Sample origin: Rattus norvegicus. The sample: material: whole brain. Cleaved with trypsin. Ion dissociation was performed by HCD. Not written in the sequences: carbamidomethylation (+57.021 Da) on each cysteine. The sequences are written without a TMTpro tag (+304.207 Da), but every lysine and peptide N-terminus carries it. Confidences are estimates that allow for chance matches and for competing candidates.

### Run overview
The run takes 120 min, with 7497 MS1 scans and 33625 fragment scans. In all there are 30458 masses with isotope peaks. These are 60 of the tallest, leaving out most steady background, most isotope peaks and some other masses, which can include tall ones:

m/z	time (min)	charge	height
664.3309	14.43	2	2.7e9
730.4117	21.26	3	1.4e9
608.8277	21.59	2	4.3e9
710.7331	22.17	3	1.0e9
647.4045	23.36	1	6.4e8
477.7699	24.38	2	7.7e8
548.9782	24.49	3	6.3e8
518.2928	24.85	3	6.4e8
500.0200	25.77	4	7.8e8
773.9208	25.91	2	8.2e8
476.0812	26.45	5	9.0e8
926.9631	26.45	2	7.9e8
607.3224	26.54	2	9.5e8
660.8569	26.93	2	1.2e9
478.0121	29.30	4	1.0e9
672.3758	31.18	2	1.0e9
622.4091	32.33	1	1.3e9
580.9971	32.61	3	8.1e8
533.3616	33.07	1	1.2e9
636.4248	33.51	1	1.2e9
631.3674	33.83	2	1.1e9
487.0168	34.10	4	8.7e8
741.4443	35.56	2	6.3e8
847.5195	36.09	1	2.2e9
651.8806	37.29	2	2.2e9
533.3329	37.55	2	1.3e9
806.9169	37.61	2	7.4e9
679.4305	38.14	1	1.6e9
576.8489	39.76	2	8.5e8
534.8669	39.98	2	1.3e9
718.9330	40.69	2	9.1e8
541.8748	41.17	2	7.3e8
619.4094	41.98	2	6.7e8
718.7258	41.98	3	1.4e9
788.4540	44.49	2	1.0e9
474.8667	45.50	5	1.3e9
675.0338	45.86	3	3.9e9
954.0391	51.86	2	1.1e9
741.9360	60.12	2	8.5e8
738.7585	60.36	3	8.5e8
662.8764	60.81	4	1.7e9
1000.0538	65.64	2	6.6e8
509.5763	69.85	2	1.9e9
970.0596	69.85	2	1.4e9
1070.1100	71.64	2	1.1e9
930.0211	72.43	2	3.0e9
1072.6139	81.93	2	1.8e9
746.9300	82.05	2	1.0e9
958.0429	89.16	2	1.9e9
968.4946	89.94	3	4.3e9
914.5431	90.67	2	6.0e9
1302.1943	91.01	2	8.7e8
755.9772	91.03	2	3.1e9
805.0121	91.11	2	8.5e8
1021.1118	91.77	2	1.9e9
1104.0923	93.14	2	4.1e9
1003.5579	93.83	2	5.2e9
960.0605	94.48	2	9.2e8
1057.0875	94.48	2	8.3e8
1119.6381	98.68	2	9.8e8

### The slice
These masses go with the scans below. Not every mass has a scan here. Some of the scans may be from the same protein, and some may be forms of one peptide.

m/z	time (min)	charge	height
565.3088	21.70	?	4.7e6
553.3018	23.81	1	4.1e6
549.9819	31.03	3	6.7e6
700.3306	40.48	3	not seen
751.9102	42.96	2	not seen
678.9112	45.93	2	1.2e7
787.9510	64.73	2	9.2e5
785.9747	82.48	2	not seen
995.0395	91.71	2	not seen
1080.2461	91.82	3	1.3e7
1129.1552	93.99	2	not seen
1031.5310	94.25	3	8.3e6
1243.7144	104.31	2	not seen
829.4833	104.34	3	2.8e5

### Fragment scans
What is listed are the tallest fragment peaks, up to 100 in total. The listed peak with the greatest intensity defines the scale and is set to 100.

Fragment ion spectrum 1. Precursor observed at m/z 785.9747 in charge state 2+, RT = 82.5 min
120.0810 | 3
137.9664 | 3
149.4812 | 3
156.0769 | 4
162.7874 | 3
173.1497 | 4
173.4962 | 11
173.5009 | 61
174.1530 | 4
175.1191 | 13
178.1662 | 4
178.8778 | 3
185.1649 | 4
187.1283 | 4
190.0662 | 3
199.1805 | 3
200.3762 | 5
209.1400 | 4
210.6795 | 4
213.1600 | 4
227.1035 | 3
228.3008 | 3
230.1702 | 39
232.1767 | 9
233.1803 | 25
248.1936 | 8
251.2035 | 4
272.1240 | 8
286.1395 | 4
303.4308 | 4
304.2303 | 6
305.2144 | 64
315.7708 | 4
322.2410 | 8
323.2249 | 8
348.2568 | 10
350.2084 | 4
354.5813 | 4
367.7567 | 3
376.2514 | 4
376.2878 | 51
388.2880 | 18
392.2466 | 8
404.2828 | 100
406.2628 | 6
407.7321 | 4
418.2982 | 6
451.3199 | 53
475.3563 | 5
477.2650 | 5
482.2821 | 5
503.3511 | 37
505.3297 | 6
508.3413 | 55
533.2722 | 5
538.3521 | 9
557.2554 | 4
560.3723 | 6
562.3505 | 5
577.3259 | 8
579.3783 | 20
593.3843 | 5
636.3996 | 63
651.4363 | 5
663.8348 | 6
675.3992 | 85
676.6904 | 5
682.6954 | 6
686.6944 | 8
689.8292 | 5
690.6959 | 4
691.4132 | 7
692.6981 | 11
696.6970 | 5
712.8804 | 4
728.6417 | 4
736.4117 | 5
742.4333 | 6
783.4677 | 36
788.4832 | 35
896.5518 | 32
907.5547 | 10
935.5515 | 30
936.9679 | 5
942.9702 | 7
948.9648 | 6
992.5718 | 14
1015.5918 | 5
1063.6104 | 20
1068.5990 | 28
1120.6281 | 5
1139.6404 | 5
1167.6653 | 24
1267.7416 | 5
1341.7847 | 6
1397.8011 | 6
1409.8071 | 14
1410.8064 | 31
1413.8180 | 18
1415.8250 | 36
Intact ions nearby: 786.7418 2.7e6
Best hit: VVGDLFGAGK, probability 99%
Peak identities: Imm-F 120.0810 | internal VGD 272.1240 | internal GDL 286.1395 | tag ion 305.2144 | a1 376.2878 | b1 404.2828 | y1 451.3199 | a2 475.3563 | b2 503.3511 | y2 508.3413 | b3 560.3723 | y3-NH3 562.3505 | y3 579.3783 | y4 636.3996 | b4 675.3992 | y5 783.4677 | b5 788.4832 | y6 896.5518 | a6 907.5547 | b6 935.5515 | b7 992.5718 | b8 1063.6104 | y8 1068.5990 | b9 1120.6281 | y9 1167.6653

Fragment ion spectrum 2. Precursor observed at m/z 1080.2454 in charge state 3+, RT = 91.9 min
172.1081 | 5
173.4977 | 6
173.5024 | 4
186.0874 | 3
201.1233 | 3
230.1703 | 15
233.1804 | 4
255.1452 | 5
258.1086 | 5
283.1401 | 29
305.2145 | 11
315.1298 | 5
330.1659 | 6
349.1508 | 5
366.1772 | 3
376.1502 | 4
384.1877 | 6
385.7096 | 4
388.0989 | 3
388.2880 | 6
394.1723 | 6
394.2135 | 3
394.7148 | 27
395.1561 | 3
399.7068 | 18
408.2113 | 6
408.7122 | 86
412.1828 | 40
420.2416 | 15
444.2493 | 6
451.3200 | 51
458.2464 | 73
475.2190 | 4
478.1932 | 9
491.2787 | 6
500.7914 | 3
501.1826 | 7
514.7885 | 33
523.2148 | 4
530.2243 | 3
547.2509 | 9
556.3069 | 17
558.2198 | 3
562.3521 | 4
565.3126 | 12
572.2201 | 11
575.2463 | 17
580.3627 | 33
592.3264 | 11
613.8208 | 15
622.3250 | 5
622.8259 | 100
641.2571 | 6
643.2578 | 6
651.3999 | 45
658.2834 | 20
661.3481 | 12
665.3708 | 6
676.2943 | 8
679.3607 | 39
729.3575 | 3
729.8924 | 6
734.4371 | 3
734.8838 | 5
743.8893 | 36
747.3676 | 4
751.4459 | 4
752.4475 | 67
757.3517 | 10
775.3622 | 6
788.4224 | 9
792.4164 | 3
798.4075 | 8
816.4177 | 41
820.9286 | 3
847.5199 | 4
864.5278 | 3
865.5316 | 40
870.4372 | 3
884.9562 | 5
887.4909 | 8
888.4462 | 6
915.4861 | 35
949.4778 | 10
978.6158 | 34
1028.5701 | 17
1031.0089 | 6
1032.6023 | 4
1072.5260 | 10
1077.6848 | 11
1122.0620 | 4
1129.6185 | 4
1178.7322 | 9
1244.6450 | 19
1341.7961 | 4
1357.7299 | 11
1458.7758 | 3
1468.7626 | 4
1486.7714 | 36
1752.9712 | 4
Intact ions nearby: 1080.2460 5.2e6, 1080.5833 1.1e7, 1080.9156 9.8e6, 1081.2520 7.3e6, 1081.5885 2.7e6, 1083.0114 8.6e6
Best hit: DATSHVLTDLEPGQEYTVLLTAEK, probability 99%
Peak identities: internal GQ 186.0874 | internal TV 201.1233 | internal QE 258.1086 | internal PGQ 283.1401 | tag ion 305.2145 | internal GQE 315.1298 | internal LTD 330.1659 | b5-H2O^2+ 399.7068 | b5^2+ 408.7122 | internal EPGQ 412.1828 | b1 420.2416 | y1 451.3200 | b6^2+ 458.2464 | internal GQEY 478.1932 | b2 491.2787 | b7^2+ 514.7885 | b8-H2O^2+ 556.3069 | y2-H2O 562.3521 | b8^2+ 565.3126 | internal PGQEY 575.2463 | y2 580.3627 | b3 592.3264 | b9-H2O^2+ 613.8208 | b9^2+ 622.8259 | y3 651.3999 | b4-H2O 661.3481 | internal PGQEYT 676.2943 | b4 679.3607 | y4-H2O 734.4371 | b11-H2O^2+ 734.8838 | b11^2+ 743.8893 | y4 752.4475 | a5 788.4224 | b12^2+ 792.4164 | b5-H2O 798.4075 | b5 816.4177 | b13^2+ 820.9286 | y5-H2O 847.5199 | y5 865.5316 | b14^2+ 884.9562 | a6 887.4909 | b6 915.4861 | b15^2+ 949.4778 | y6 978.6158 | b7 1028.5701 | b16^2+ 1031.0089 | b17-H2O^2+ 1072.5260 | y7 1077.6848 | b18-H2O^2+ 1122.0620 | b8 1129.6185 | y8 1178.7322 | b9 1244.6450 | y9 1341.7961 | b10 1357.7299 | a11 1458.7758 | b11-H2O 1468.7626 | b11 1486.7714 | y13 1752.9712

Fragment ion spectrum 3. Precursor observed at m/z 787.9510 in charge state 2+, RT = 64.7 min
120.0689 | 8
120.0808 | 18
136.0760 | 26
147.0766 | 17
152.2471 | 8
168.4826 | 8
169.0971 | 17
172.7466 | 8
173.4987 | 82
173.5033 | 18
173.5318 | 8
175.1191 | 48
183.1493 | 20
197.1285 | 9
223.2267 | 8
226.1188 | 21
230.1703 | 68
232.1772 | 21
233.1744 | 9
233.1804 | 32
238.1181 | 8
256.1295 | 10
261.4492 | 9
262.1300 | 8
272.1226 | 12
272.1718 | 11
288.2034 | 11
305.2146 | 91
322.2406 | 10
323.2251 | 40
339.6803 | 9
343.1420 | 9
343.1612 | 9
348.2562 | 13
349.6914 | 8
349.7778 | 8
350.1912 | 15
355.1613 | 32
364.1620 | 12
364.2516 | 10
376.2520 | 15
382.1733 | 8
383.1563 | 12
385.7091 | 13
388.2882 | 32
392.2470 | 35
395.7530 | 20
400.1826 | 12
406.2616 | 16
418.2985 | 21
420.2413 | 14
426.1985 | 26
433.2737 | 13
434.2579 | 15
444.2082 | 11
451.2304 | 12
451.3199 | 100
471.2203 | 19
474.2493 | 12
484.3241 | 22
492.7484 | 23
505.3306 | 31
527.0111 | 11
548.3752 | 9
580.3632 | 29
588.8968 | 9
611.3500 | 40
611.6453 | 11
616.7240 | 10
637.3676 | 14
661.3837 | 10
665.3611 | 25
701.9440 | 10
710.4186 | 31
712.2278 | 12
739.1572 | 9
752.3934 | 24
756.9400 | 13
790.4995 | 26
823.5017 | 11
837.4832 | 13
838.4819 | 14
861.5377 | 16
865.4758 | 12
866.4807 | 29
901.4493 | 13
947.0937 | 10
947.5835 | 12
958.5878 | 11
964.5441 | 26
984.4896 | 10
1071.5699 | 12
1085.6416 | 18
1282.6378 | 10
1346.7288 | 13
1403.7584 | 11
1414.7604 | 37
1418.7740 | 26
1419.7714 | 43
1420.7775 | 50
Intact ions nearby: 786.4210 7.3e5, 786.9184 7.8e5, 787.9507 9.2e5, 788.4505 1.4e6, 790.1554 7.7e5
Best hit: SLCSLVCK, probability 99%
Peak identities: tag ion 305.2146 | a1 364.2516 | b1 392.2470 | y1 451.3199 | b2 505.3306 | y2 611.3500 | a3 637.3676 | b3 665.3611 | y3 710.4186 | b4 752.3934 | y4 823.5017 | a5 837.4832 | b5 865.4758 | b6 964.5441

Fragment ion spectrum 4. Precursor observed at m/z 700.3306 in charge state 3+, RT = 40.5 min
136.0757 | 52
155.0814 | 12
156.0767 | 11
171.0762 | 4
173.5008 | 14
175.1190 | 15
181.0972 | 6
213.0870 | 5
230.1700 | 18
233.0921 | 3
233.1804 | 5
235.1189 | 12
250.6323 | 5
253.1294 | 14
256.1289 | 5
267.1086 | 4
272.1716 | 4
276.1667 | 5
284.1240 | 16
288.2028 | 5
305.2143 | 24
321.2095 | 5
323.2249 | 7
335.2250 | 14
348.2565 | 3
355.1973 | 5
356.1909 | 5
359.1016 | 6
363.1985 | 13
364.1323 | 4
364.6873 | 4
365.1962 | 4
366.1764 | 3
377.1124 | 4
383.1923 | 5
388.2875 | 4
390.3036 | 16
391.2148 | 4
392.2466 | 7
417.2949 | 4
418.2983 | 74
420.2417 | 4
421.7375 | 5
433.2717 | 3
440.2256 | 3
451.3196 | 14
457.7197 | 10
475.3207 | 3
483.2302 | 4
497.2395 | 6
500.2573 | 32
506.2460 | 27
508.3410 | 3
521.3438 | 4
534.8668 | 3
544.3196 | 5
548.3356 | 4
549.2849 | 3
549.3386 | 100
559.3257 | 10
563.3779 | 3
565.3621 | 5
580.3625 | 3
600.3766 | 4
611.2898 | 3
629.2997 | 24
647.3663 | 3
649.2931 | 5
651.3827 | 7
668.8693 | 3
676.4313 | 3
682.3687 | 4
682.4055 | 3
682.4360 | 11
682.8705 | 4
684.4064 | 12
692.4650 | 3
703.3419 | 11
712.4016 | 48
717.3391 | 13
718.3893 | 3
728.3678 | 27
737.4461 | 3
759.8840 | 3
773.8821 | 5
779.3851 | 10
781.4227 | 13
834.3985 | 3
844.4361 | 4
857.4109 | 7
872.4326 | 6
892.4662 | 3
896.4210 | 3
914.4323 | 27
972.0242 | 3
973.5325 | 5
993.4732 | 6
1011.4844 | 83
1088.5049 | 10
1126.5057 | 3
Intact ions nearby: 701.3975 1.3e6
Best hit: IMYCTDPGEVEHSTR, probability 99%
Peak identities: Imm-Y 136.0757 | internal PG 155.0814 | y1 175.1190 | internal DP 213.0870 | y4^2+ 250.6323 | internal EH 267.1086 | y2 276.1667 | internal PGE 284.1240 | tag ion 305.2143 | internal CTD-H2O 359.1016 | y3 363.1985 | y6^2+ 364.6873 | internal VEH 366.1764 | internal CTD 377.1124 | internal PGEV 383.1923 | a1 390.3036 | b1 418.2983 | y8^2+ 457.7197 | y4-NH3 483.2302 | y9-H2O^2+ 497.2395 | y4 500.2573 | y9^2+ 506.2460 | a2 521.3438 | b2 549.3386 | y5-H2O 611.2898 | y5 629.2997 | internal PGEVEH 649.2931 | a3 684.4064 | b3 712.4016 | y6 728.3678 | a4 844.4361 | y7 857.4109 | b4 872.4326 | y8-H2O 896.4210 | y8 914.4323 | y9-H2O 993.4732 | y9 1011.4844 | b6 1088.5049 | y10 1126.5057

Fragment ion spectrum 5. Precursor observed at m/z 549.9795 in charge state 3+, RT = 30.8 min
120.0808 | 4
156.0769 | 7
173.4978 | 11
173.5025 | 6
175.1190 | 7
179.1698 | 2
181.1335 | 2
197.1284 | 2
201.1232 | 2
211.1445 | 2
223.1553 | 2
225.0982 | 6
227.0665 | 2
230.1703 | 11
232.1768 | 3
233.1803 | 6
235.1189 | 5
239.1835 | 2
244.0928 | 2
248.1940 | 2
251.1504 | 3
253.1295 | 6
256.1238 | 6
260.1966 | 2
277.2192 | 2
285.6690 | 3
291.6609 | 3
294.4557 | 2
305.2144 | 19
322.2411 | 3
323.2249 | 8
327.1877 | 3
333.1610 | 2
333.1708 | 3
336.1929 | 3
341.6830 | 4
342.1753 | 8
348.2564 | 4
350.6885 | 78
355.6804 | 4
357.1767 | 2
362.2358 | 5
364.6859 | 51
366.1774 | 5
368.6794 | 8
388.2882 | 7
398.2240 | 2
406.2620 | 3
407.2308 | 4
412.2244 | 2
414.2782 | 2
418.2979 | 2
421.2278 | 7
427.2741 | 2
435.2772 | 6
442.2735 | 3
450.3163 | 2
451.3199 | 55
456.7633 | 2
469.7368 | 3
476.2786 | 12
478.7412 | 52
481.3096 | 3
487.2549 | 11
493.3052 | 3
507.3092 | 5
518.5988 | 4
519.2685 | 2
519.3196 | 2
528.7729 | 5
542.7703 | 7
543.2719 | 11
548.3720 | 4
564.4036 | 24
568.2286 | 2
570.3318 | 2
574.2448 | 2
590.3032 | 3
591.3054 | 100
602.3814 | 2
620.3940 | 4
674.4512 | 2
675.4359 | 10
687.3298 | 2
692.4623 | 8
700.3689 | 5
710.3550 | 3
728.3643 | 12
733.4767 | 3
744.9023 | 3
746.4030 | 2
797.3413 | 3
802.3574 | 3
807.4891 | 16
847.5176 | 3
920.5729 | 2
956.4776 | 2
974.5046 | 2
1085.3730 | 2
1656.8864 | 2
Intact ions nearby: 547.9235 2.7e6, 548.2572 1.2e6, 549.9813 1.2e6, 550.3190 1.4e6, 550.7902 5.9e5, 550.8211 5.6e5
Best hit: GNDHLDQLK, probability 99%
Peak identities: internal HL-CO 223.1553 | internal DQ 244.0928 | internal HL 251.1504 | tag ion 305.2144 | b4-H2O^2+ 355.6804 | internal LDQ 357.1767 | b1 362.2358 | b4^2+ 364.6859 | internal DHL 366.1774 | b5-H2O^2+ 412.2244 | b5^2+ 421.2278 | y1 451.3199 | b6-H2O^2+ 469.7368 | b2 476.2786 | b6^2+ 478.7412 | b7^2+ 542.7703 | y2 564.4036 | b8-H2O^2+ 590.3032 | b3 591.3054 | y3-H2O 674.4512 | y3-NH3 675.4359 | y3 692.4623 | a4 700.3689 | b4-H2O 710.3550 | b4 728.3643 | y4 807.4891 | y5 920.5729 | b6 956.4776

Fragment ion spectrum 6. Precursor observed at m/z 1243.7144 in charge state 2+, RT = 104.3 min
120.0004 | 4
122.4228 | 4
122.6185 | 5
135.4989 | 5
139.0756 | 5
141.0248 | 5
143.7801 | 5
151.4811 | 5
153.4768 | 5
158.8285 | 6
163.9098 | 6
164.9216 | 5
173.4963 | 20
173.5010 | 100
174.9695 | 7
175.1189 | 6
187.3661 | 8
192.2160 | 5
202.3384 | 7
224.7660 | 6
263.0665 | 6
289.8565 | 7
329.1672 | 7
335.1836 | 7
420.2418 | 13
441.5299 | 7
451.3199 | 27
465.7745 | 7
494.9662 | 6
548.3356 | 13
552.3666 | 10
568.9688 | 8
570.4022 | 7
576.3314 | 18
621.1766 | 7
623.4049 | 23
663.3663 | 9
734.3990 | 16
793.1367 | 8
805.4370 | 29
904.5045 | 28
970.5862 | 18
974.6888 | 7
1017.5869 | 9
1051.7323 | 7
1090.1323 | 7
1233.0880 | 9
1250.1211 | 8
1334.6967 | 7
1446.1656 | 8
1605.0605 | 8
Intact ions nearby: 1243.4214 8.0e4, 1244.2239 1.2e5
Best hit: DGVSAAVISAELVSFLATK, probability 90%
Peak identities: b1 420.2418 | y1 451.3199 | a3 548.3356 | y2 552.3666 | b3 576.3314 | y3 623.4049 | b4 663.3663 | b5 734.3990 | b6 805.4370 | b7 904.5045 | y6 970.5862 | b8 1017.5869

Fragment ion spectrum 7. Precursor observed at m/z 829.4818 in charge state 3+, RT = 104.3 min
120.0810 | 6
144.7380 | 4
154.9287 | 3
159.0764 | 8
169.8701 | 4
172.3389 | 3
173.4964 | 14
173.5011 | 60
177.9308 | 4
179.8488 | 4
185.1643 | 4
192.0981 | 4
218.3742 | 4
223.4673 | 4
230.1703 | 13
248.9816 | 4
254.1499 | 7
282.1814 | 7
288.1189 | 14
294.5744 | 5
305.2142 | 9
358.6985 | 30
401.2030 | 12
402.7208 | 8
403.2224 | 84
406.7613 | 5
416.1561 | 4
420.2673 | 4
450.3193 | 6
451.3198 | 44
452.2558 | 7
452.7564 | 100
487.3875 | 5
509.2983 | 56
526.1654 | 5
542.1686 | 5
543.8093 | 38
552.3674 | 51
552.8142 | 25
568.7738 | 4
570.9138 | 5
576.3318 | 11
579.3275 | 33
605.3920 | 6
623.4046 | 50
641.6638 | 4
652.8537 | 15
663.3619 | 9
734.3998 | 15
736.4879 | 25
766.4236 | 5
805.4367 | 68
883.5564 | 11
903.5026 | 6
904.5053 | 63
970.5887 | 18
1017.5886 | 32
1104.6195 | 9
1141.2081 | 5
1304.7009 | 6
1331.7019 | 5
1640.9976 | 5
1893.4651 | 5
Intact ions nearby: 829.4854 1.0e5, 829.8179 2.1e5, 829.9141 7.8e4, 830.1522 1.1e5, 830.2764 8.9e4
The same neutral mass as scan 6, in a different charge state and at about the same time. Recurring here: scan 6's b5, b6, b7, b8, y1, y2, y3 and y6.
Best hit: DGVSAAVISAELVSFLATK, probability 99%
Peak identities: Imm-F 120.0810 | internal SAE 288.1189 | tag ion 305.2142 | internal ISAE 401.2030 | y1 451.3198 | y2 552.3674 | b3 576.3318 | y3-H2O 605.3920 | y3 623.4046 | b4 663.3619 | b5 734.3998 | y4 736.4879 | b6 805.4367 | y5 883.5564 | b7 904.5053 | y6 970.5887 | b8 1017.5886 | b9 1104.6195 | b11 1304.7009

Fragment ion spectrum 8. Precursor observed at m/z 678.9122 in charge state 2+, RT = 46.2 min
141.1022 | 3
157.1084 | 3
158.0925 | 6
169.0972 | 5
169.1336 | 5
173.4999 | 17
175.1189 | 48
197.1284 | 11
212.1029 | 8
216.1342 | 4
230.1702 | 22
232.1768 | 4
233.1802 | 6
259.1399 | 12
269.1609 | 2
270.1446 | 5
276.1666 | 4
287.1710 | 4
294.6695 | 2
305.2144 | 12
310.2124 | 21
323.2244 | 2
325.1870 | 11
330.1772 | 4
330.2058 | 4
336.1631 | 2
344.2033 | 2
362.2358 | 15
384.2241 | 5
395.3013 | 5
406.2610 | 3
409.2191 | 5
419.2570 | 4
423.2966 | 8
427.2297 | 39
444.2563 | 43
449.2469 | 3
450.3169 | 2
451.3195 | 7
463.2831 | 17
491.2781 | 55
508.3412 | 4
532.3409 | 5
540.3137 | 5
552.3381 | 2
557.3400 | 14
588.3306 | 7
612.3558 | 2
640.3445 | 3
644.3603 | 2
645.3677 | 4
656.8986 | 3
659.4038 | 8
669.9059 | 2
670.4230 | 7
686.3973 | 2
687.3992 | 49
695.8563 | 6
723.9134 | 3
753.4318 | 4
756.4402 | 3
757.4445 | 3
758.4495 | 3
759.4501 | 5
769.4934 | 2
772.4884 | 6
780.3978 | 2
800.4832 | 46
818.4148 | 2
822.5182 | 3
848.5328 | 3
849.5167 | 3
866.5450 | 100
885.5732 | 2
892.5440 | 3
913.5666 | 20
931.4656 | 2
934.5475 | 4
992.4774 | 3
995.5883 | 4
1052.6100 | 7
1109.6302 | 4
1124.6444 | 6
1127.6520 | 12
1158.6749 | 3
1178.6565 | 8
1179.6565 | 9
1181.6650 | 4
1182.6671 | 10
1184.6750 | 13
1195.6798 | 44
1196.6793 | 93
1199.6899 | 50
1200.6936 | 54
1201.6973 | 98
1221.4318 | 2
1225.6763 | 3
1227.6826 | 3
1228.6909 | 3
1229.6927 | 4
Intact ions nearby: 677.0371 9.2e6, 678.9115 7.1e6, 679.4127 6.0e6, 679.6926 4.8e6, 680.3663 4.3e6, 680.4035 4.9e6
Best hit: GEPVIIPATR, probability 99%
Peak identities: internal PA-CO 141.1022 | y1-H2O 157.1084 | y1-NH3 158.0925 | internal PA 169.0972 | internal PV-CO 169.1336 | y1 175.1189 | internal PV 197.1284 | y2-NH3 259.1399 | internal PAT 270.1446 | y2 276.1666 | tag ion 305.2144 | internal PVI 310.2124 | y3-NH3 330.1772 | b1 362.2358 | internal PVII 423.2966 | y4-NH3 427.2297 | y4 444.2563 | a2 463.2831 | b2 491.2781 | y5-NH3 540.3137 | y5 557.3400 | b3 588.3306 | a4 659.4038 | precursor-H2O^2+ 669.9059 | y6 670.4230 | b4 687.3992 | y7 769.4934 | a5 772.4884 | b5 800.4832 | y8-H2O 848.5328 | y8-NH3 849.5167 | y8 866.5450 | a6 885.5732 | b6 913.5666 | y9 995.5883

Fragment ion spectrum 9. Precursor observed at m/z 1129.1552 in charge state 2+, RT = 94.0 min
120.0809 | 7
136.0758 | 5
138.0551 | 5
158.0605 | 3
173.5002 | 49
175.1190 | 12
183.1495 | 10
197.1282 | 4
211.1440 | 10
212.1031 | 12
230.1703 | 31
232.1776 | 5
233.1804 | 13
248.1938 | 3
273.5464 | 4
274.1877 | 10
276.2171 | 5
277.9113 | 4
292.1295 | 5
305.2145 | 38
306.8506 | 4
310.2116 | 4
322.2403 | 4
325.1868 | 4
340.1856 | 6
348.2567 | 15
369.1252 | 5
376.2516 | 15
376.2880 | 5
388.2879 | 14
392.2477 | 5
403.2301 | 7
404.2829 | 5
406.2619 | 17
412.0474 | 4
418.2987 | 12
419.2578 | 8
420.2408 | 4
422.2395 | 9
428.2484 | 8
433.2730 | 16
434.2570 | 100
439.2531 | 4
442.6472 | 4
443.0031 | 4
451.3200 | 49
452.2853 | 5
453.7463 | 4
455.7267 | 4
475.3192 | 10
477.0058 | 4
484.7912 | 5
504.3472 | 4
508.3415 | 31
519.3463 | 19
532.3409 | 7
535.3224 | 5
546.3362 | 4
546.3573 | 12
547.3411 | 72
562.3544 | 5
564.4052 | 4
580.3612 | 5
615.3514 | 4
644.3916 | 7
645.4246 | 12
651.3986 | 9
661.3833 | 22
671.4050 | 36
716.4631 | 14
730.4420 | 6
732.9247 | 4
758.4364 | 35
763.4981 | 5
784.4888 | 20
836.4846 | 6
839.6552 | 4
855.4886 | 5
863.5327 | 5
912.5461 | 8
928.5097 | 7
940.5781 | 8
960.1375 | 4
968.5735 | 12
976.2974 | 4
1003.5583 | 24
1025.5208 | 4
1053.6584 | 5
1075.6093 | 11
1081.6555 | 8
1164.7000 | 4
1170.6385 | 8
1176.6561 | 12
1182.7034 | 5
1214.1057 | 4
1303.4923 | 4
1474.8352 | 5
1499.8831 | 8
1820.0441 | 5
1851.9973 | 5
Best hit: ELPNPLLTYQLYGK, probability 99%
Peak identities: Imm-Y 136.0758 | internal LP-CO 183.1495 | internal LP 211.1440 | internal PN 212.1031 | internal YQ 292.1295 | tag ion 305.2145 | internal LPN 325.1868 | a1 406.2619 | internal LPNP 422.2395 | b1 434.2570 | y1 451.3200 | y2 508.3415 | a2 519.3463 | internal PNPLL 535.3224 | b2 547.3411 | b3 644.3916 | y3 671.4050 | a4 730.4420 | b4 758.4364 | y4 784.4888 | b5 855.4886 | y5 912.5461 | a6 940.5781 | b6 968.5735 | a7 1053.6584 | y6 1075.6093 | b7 1081.6555 | b8-H2O 1164.7000 | y7 1176.6561 | b8 1182.7034 | y10 1499.8831

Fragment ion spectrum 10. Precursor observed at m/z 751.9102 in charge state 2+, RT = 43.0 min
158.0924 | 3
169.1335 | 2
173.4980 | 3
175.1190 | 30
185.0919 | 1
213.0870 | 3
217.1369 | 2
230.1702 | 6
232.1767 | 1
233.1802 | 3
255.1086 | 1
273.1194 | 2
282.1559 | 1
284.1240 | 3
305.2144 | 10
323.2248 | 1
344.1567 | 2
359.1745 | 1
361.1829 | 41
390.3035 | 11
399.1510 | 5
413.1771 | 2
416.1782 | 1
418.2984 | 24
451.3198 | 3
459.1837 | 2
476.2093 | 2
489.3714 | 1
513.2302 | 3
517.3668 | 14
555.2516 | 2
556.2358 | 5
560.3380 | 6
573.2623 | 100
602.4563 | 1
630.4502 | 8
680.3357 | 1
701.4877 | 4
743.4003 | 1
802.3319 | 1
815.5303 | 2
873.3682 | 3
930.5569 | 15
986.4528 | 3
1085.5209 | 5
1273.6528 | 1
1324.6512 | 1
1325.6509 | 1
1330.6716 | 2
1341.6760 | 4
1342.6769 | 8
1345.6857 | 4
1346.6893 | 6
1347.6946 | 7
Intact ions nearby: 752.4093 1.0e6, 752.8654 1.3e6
Best hit: IVLANDPDADR, probability 99%
Peak identities: y1-NH3 158.0924 | y1 175.1190 | internal DP-CO 185.0919 | internal DP 213.0870 | y2-NH3 273.1194 | internal PDA 284.1240 | tag ion 305.2144 | y3-NH3 344.1567 | y3 361.1829 | a1 390.3035 | internal DPDA 399.1510 | b1 418.2984 | y4-NH3 459.1837 | y4 476.2093 | a2 489.3714 | b2 517.3668 | y5-H2O 555.2516 | y5-NH3 556.2358 | y5 573.2623 | a3 602.4563 | b3 630.4502 | b4 701.4877 | precursor-NH3^2+ 743.4003 | y7 802.3319 | b5 815.5303 | y8 873.3682 | b6 930.5569 | y9 986.4528 | y10 1085.5209

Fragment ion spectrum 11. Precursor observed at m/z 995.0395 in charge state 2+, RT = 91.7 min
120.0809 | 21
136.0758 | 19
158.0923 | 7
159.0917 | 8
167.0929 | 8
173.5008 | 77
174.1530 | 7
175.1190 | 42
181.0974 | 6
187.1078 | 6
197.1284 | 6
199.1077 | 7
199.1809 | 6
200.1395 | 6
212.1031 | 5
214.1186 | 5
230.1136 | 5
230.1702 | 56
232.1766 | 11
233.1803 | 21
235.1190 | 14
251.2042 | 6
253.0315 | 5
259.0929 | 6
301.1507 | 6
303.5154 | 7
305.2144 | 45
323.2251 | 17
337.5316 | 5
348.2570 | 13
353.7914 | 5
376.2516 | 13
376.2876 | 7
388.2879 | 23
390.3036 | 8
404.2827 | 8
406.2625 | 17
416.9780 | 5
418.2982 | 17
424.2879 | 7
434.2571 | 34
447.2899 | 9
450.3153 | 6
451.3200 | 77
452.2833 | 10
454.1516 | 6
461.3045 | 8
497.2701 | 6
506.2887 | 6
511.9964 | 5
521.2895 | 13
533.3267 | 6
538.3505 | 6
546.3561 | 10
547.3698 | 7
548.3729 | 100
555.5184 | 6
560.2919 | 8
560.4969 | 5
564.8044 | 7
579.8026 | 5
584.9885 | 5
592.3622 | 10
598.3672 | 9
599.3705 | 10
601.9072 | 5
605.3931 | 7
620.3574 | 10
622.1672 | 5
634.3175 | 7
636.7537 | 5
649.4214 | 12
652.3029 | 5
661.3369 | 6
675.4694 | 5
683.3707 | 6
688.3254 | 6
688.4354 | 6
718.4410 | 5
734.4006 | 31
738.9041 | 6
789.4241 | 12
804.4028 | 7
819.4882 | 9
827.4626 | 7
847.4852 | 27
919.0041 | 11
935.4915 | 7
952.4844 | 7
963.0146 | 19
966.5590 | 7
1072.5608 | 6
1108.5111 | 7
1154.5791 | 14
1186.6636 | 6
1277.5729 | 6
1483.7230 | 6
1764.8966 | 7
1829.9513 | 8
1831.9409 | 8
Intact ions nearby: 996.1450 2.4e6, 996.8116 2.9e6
Best hit: ESVNLFCWTPK, probability 99%
Peak identities: Imm-F 120.0809 | Imm-W 159.0917 | internal SVN 301.1507 | tag ion 305.2144 | a1 406.2625 | b1 434.2571 | y1 451.3200 | b2 521.2895 | y2 548.3729 | a3 592.3622 | b3 620.3574 | y3 649.4214 | b4 734.4006 | a5 819.4882 | b5 847.4852 | b7 1154.5791

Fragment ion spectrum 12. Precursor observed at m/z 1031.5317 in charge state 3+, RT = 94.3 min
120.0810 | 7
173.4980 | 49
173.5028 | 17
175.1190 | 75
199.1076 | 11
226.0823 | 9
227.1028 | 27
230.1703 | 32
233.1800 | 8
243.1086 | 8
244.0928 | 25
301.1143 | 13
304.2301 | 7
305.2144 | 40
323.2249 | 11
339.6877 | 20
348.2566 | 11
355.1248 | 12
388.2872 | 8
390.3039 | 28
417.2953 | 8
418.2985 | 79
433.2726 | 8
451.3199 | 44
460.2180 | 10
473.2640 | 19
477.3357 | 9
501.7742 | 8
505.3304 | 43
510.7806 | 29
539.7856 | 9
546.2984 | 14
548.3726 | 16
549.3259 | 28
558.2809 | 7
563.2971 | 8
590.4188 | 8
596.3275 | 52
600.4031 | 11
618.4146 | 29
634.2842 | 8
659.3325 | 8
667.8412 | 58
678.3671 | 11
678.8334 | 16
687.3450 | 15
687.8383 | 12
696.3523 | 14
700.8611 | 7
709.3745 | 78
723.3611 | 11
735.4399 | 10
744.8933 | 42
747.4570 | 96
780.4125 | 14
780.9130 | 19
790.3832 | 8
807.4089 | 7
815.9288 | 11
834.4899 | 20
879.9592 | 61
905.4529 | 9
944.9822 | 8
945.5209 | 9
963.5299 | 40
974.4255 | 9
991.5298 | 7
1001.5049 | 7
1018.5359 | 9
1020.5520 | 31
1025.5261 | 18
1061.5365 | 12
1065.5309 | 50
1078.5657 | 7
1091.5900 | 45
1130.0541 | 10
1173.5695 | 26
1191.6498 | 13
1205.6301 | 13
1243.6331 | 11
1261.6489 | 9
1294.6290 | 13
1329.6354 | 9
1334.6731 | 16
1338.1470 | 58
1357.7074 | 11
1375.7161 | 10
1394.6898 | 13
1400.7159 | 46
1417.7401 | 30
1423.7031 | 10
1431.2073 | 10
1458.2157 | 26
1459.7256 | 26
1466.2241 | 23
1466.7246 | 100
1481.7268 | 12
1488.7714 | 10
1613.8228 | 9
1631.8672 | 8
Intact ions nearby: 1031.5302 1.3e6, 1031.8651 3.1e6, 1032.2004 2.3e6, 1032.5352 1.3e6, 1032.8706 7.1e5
Best hit: LSLESEGANEGAAAAPELSALEEAFRR, probability 99%
Peak identities: Imm-F 120.0810 | y1 175.1190 | internal PE-CO 199.1076 | internal NE-H2O 226.0823 | internal PE 227.1028 | internal GAN 243.1086 | internal NE 244.0928 | internal NEG 301.1143 | tag ion 305.2144 | y5^2+ 339.6877 | a1 390.3039 | b1 418.2985 | a2 477.3357 | b2 505.3304 | y9^2+ 539.7856 | y4 549.3259 | a3 590.4188 | y10^2+ 596.3275 | b3-H2O 600.4031 | b3 618.4146 | y5 678.3671 | y12-NH3^2+ 700.8611 | y12^2+ 709.3745 | y13^2+ 744.8933 | b4 747.4570 | y14^2+ 780.4125 | y14^2+ 13C 780.9130 | y6-NH3 790.3832 | y6 807.4089 | y15^2+ 815.9288 | b5 834.4899 | y17^2+ 879.9592 | b6-H2O 945.5209 | b6 963.5299 | y8 991.5298 | y19^2+ 1001.5049 | b7 1020.5520 | precursor-H2O^3+ 1025.5261 | y9-NH3 1061.5365 | y21^2+ 1065.5309 | y9 1078.5657 | b8 1091.5900 | y22^2+ 1130.0541 | y23^2+ 1173.5695 | y10 1191.6498 | b9 1205.6301 | y25^2+ 1294.6290 | y26-NH3^2+ 1329.6354 | b10 1334.6731 | y26^2+ 1338.1470 | y12-NH3 1400.7159 | y12 1417.7401 | b26^2+ 1459.7256 | y13 1488.7714 | y15-NH3 1613.8228

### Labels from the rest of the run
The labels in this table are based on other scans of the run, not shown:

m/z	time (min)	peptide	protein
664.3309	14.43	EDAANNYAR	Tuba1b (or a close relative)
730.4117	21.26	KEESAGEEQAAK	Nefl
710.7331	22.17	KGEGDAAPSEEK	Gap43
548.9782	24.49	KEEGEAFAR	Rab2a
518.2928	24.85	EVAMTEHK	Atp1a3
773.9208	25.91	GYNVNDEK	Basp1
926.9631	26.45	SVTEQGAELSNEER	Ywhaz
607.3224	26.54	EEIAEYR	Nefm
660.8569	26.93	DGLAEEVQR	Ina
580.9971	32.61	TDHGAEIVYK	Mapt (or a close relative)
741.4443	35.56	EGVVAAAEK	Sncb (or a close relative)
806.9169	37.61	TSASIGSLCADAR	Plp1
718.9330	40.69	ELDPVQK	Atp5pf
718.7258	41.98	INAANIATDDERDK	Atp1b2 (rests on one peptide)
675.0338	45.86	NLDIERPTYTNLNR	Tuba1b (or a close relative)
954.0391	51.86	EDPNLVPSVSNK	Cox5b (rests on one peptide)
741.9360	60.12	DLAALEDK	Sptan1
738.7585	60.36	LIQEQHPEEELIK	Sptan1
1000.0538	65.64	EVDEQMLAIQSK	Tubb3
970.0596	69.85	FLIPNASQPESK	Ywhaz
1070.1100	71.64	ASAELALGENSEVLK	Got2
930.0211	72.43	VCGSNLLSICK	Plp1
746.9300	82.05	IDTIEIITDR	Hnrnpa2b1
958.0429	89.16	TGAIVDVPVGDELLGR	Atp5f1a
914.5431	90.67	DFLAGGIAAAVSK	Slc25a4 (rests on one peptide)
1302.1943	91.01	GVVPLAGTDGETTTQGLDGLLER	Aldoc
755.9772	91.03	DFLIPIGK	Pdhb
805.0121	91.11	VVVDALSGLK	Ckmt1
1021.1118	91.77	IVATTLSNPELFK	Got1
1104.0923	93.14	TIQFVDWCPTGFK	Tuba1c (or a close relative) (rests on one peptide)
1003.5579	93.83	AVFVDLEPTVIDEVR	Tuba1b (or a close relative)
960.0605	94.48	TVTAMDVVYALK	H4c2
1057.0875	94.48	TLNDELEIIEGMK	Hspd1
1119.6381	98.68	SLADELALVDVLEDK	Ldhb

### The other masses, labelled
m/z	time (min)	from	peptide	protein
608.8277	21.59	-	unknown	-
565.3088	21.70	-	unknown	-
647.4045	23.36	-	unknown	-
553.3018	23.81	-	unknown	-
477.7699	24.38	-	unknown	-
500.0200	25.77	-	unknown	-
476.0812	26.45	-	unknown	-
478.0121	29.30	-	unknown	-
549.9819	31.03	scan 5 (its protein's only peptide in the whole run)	GNDHLDQLK	Mapk12 (rests on one peptide)
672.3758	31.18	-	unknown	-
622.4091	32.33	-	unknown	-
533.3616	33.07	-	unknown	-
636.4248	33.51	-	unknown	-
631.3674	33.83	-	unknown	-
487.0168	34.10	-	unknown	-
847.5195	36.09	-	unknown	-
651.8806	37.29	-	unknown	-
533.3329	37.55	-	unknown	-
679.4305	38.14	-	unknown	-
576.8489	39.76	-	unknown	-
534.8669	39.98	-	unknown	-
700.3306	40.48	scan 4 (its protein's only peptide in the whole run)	IMYCTDPGEVEHSTR	Sez6l (rests on one peptide)
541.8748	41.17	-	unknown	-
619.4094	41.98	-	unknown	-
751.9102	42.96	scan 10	IVLANDPDADR	Pgm2
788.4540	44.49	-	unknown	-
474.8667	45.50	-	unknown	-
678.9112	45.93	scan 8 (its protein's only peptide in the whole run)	GEPVIIPATR	Katnb1 (rests on one peptide)
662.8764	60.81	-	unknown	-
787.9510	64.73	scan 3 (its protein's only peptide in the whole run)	SLCSLVCK	Fggy (rests on one peptide)
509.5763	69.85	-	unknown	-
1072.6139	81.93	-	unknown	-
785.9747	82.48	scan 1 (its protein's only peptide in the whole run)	VVGDLFGAGK	Mtr (rests on one peptide)
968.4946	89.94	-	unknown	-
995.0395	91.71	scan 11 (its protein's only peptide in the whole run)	ESVNLFCWTPK	Tbck (rests on one peptide)
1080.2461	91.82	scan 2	DATSHVLTDLEPGQEYTVLLTAEK	Tnc
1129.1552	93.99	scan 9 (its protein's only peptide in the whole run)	ELPNPLLTYQLYGK	Arhgap33 (rests on one peptide)
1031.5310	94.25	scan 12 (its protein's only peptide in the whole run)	LSLESEGANEGAAAAPELSALEEAFRR	Tppp (rests on one peptide)
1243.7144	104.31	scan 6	DGVSAAVISAELVSFLATK	Pgm2
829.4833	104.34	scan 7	DGVSAAVISAELVSFLATK	Pgm2

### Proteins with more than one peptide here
- Scans 6, 7 and 10: 2 peptides of Phosphoglucomutase 2 (Pgm2, F7FLB2). These scans cover residues 348-358 and 470-488 of its 643 residues.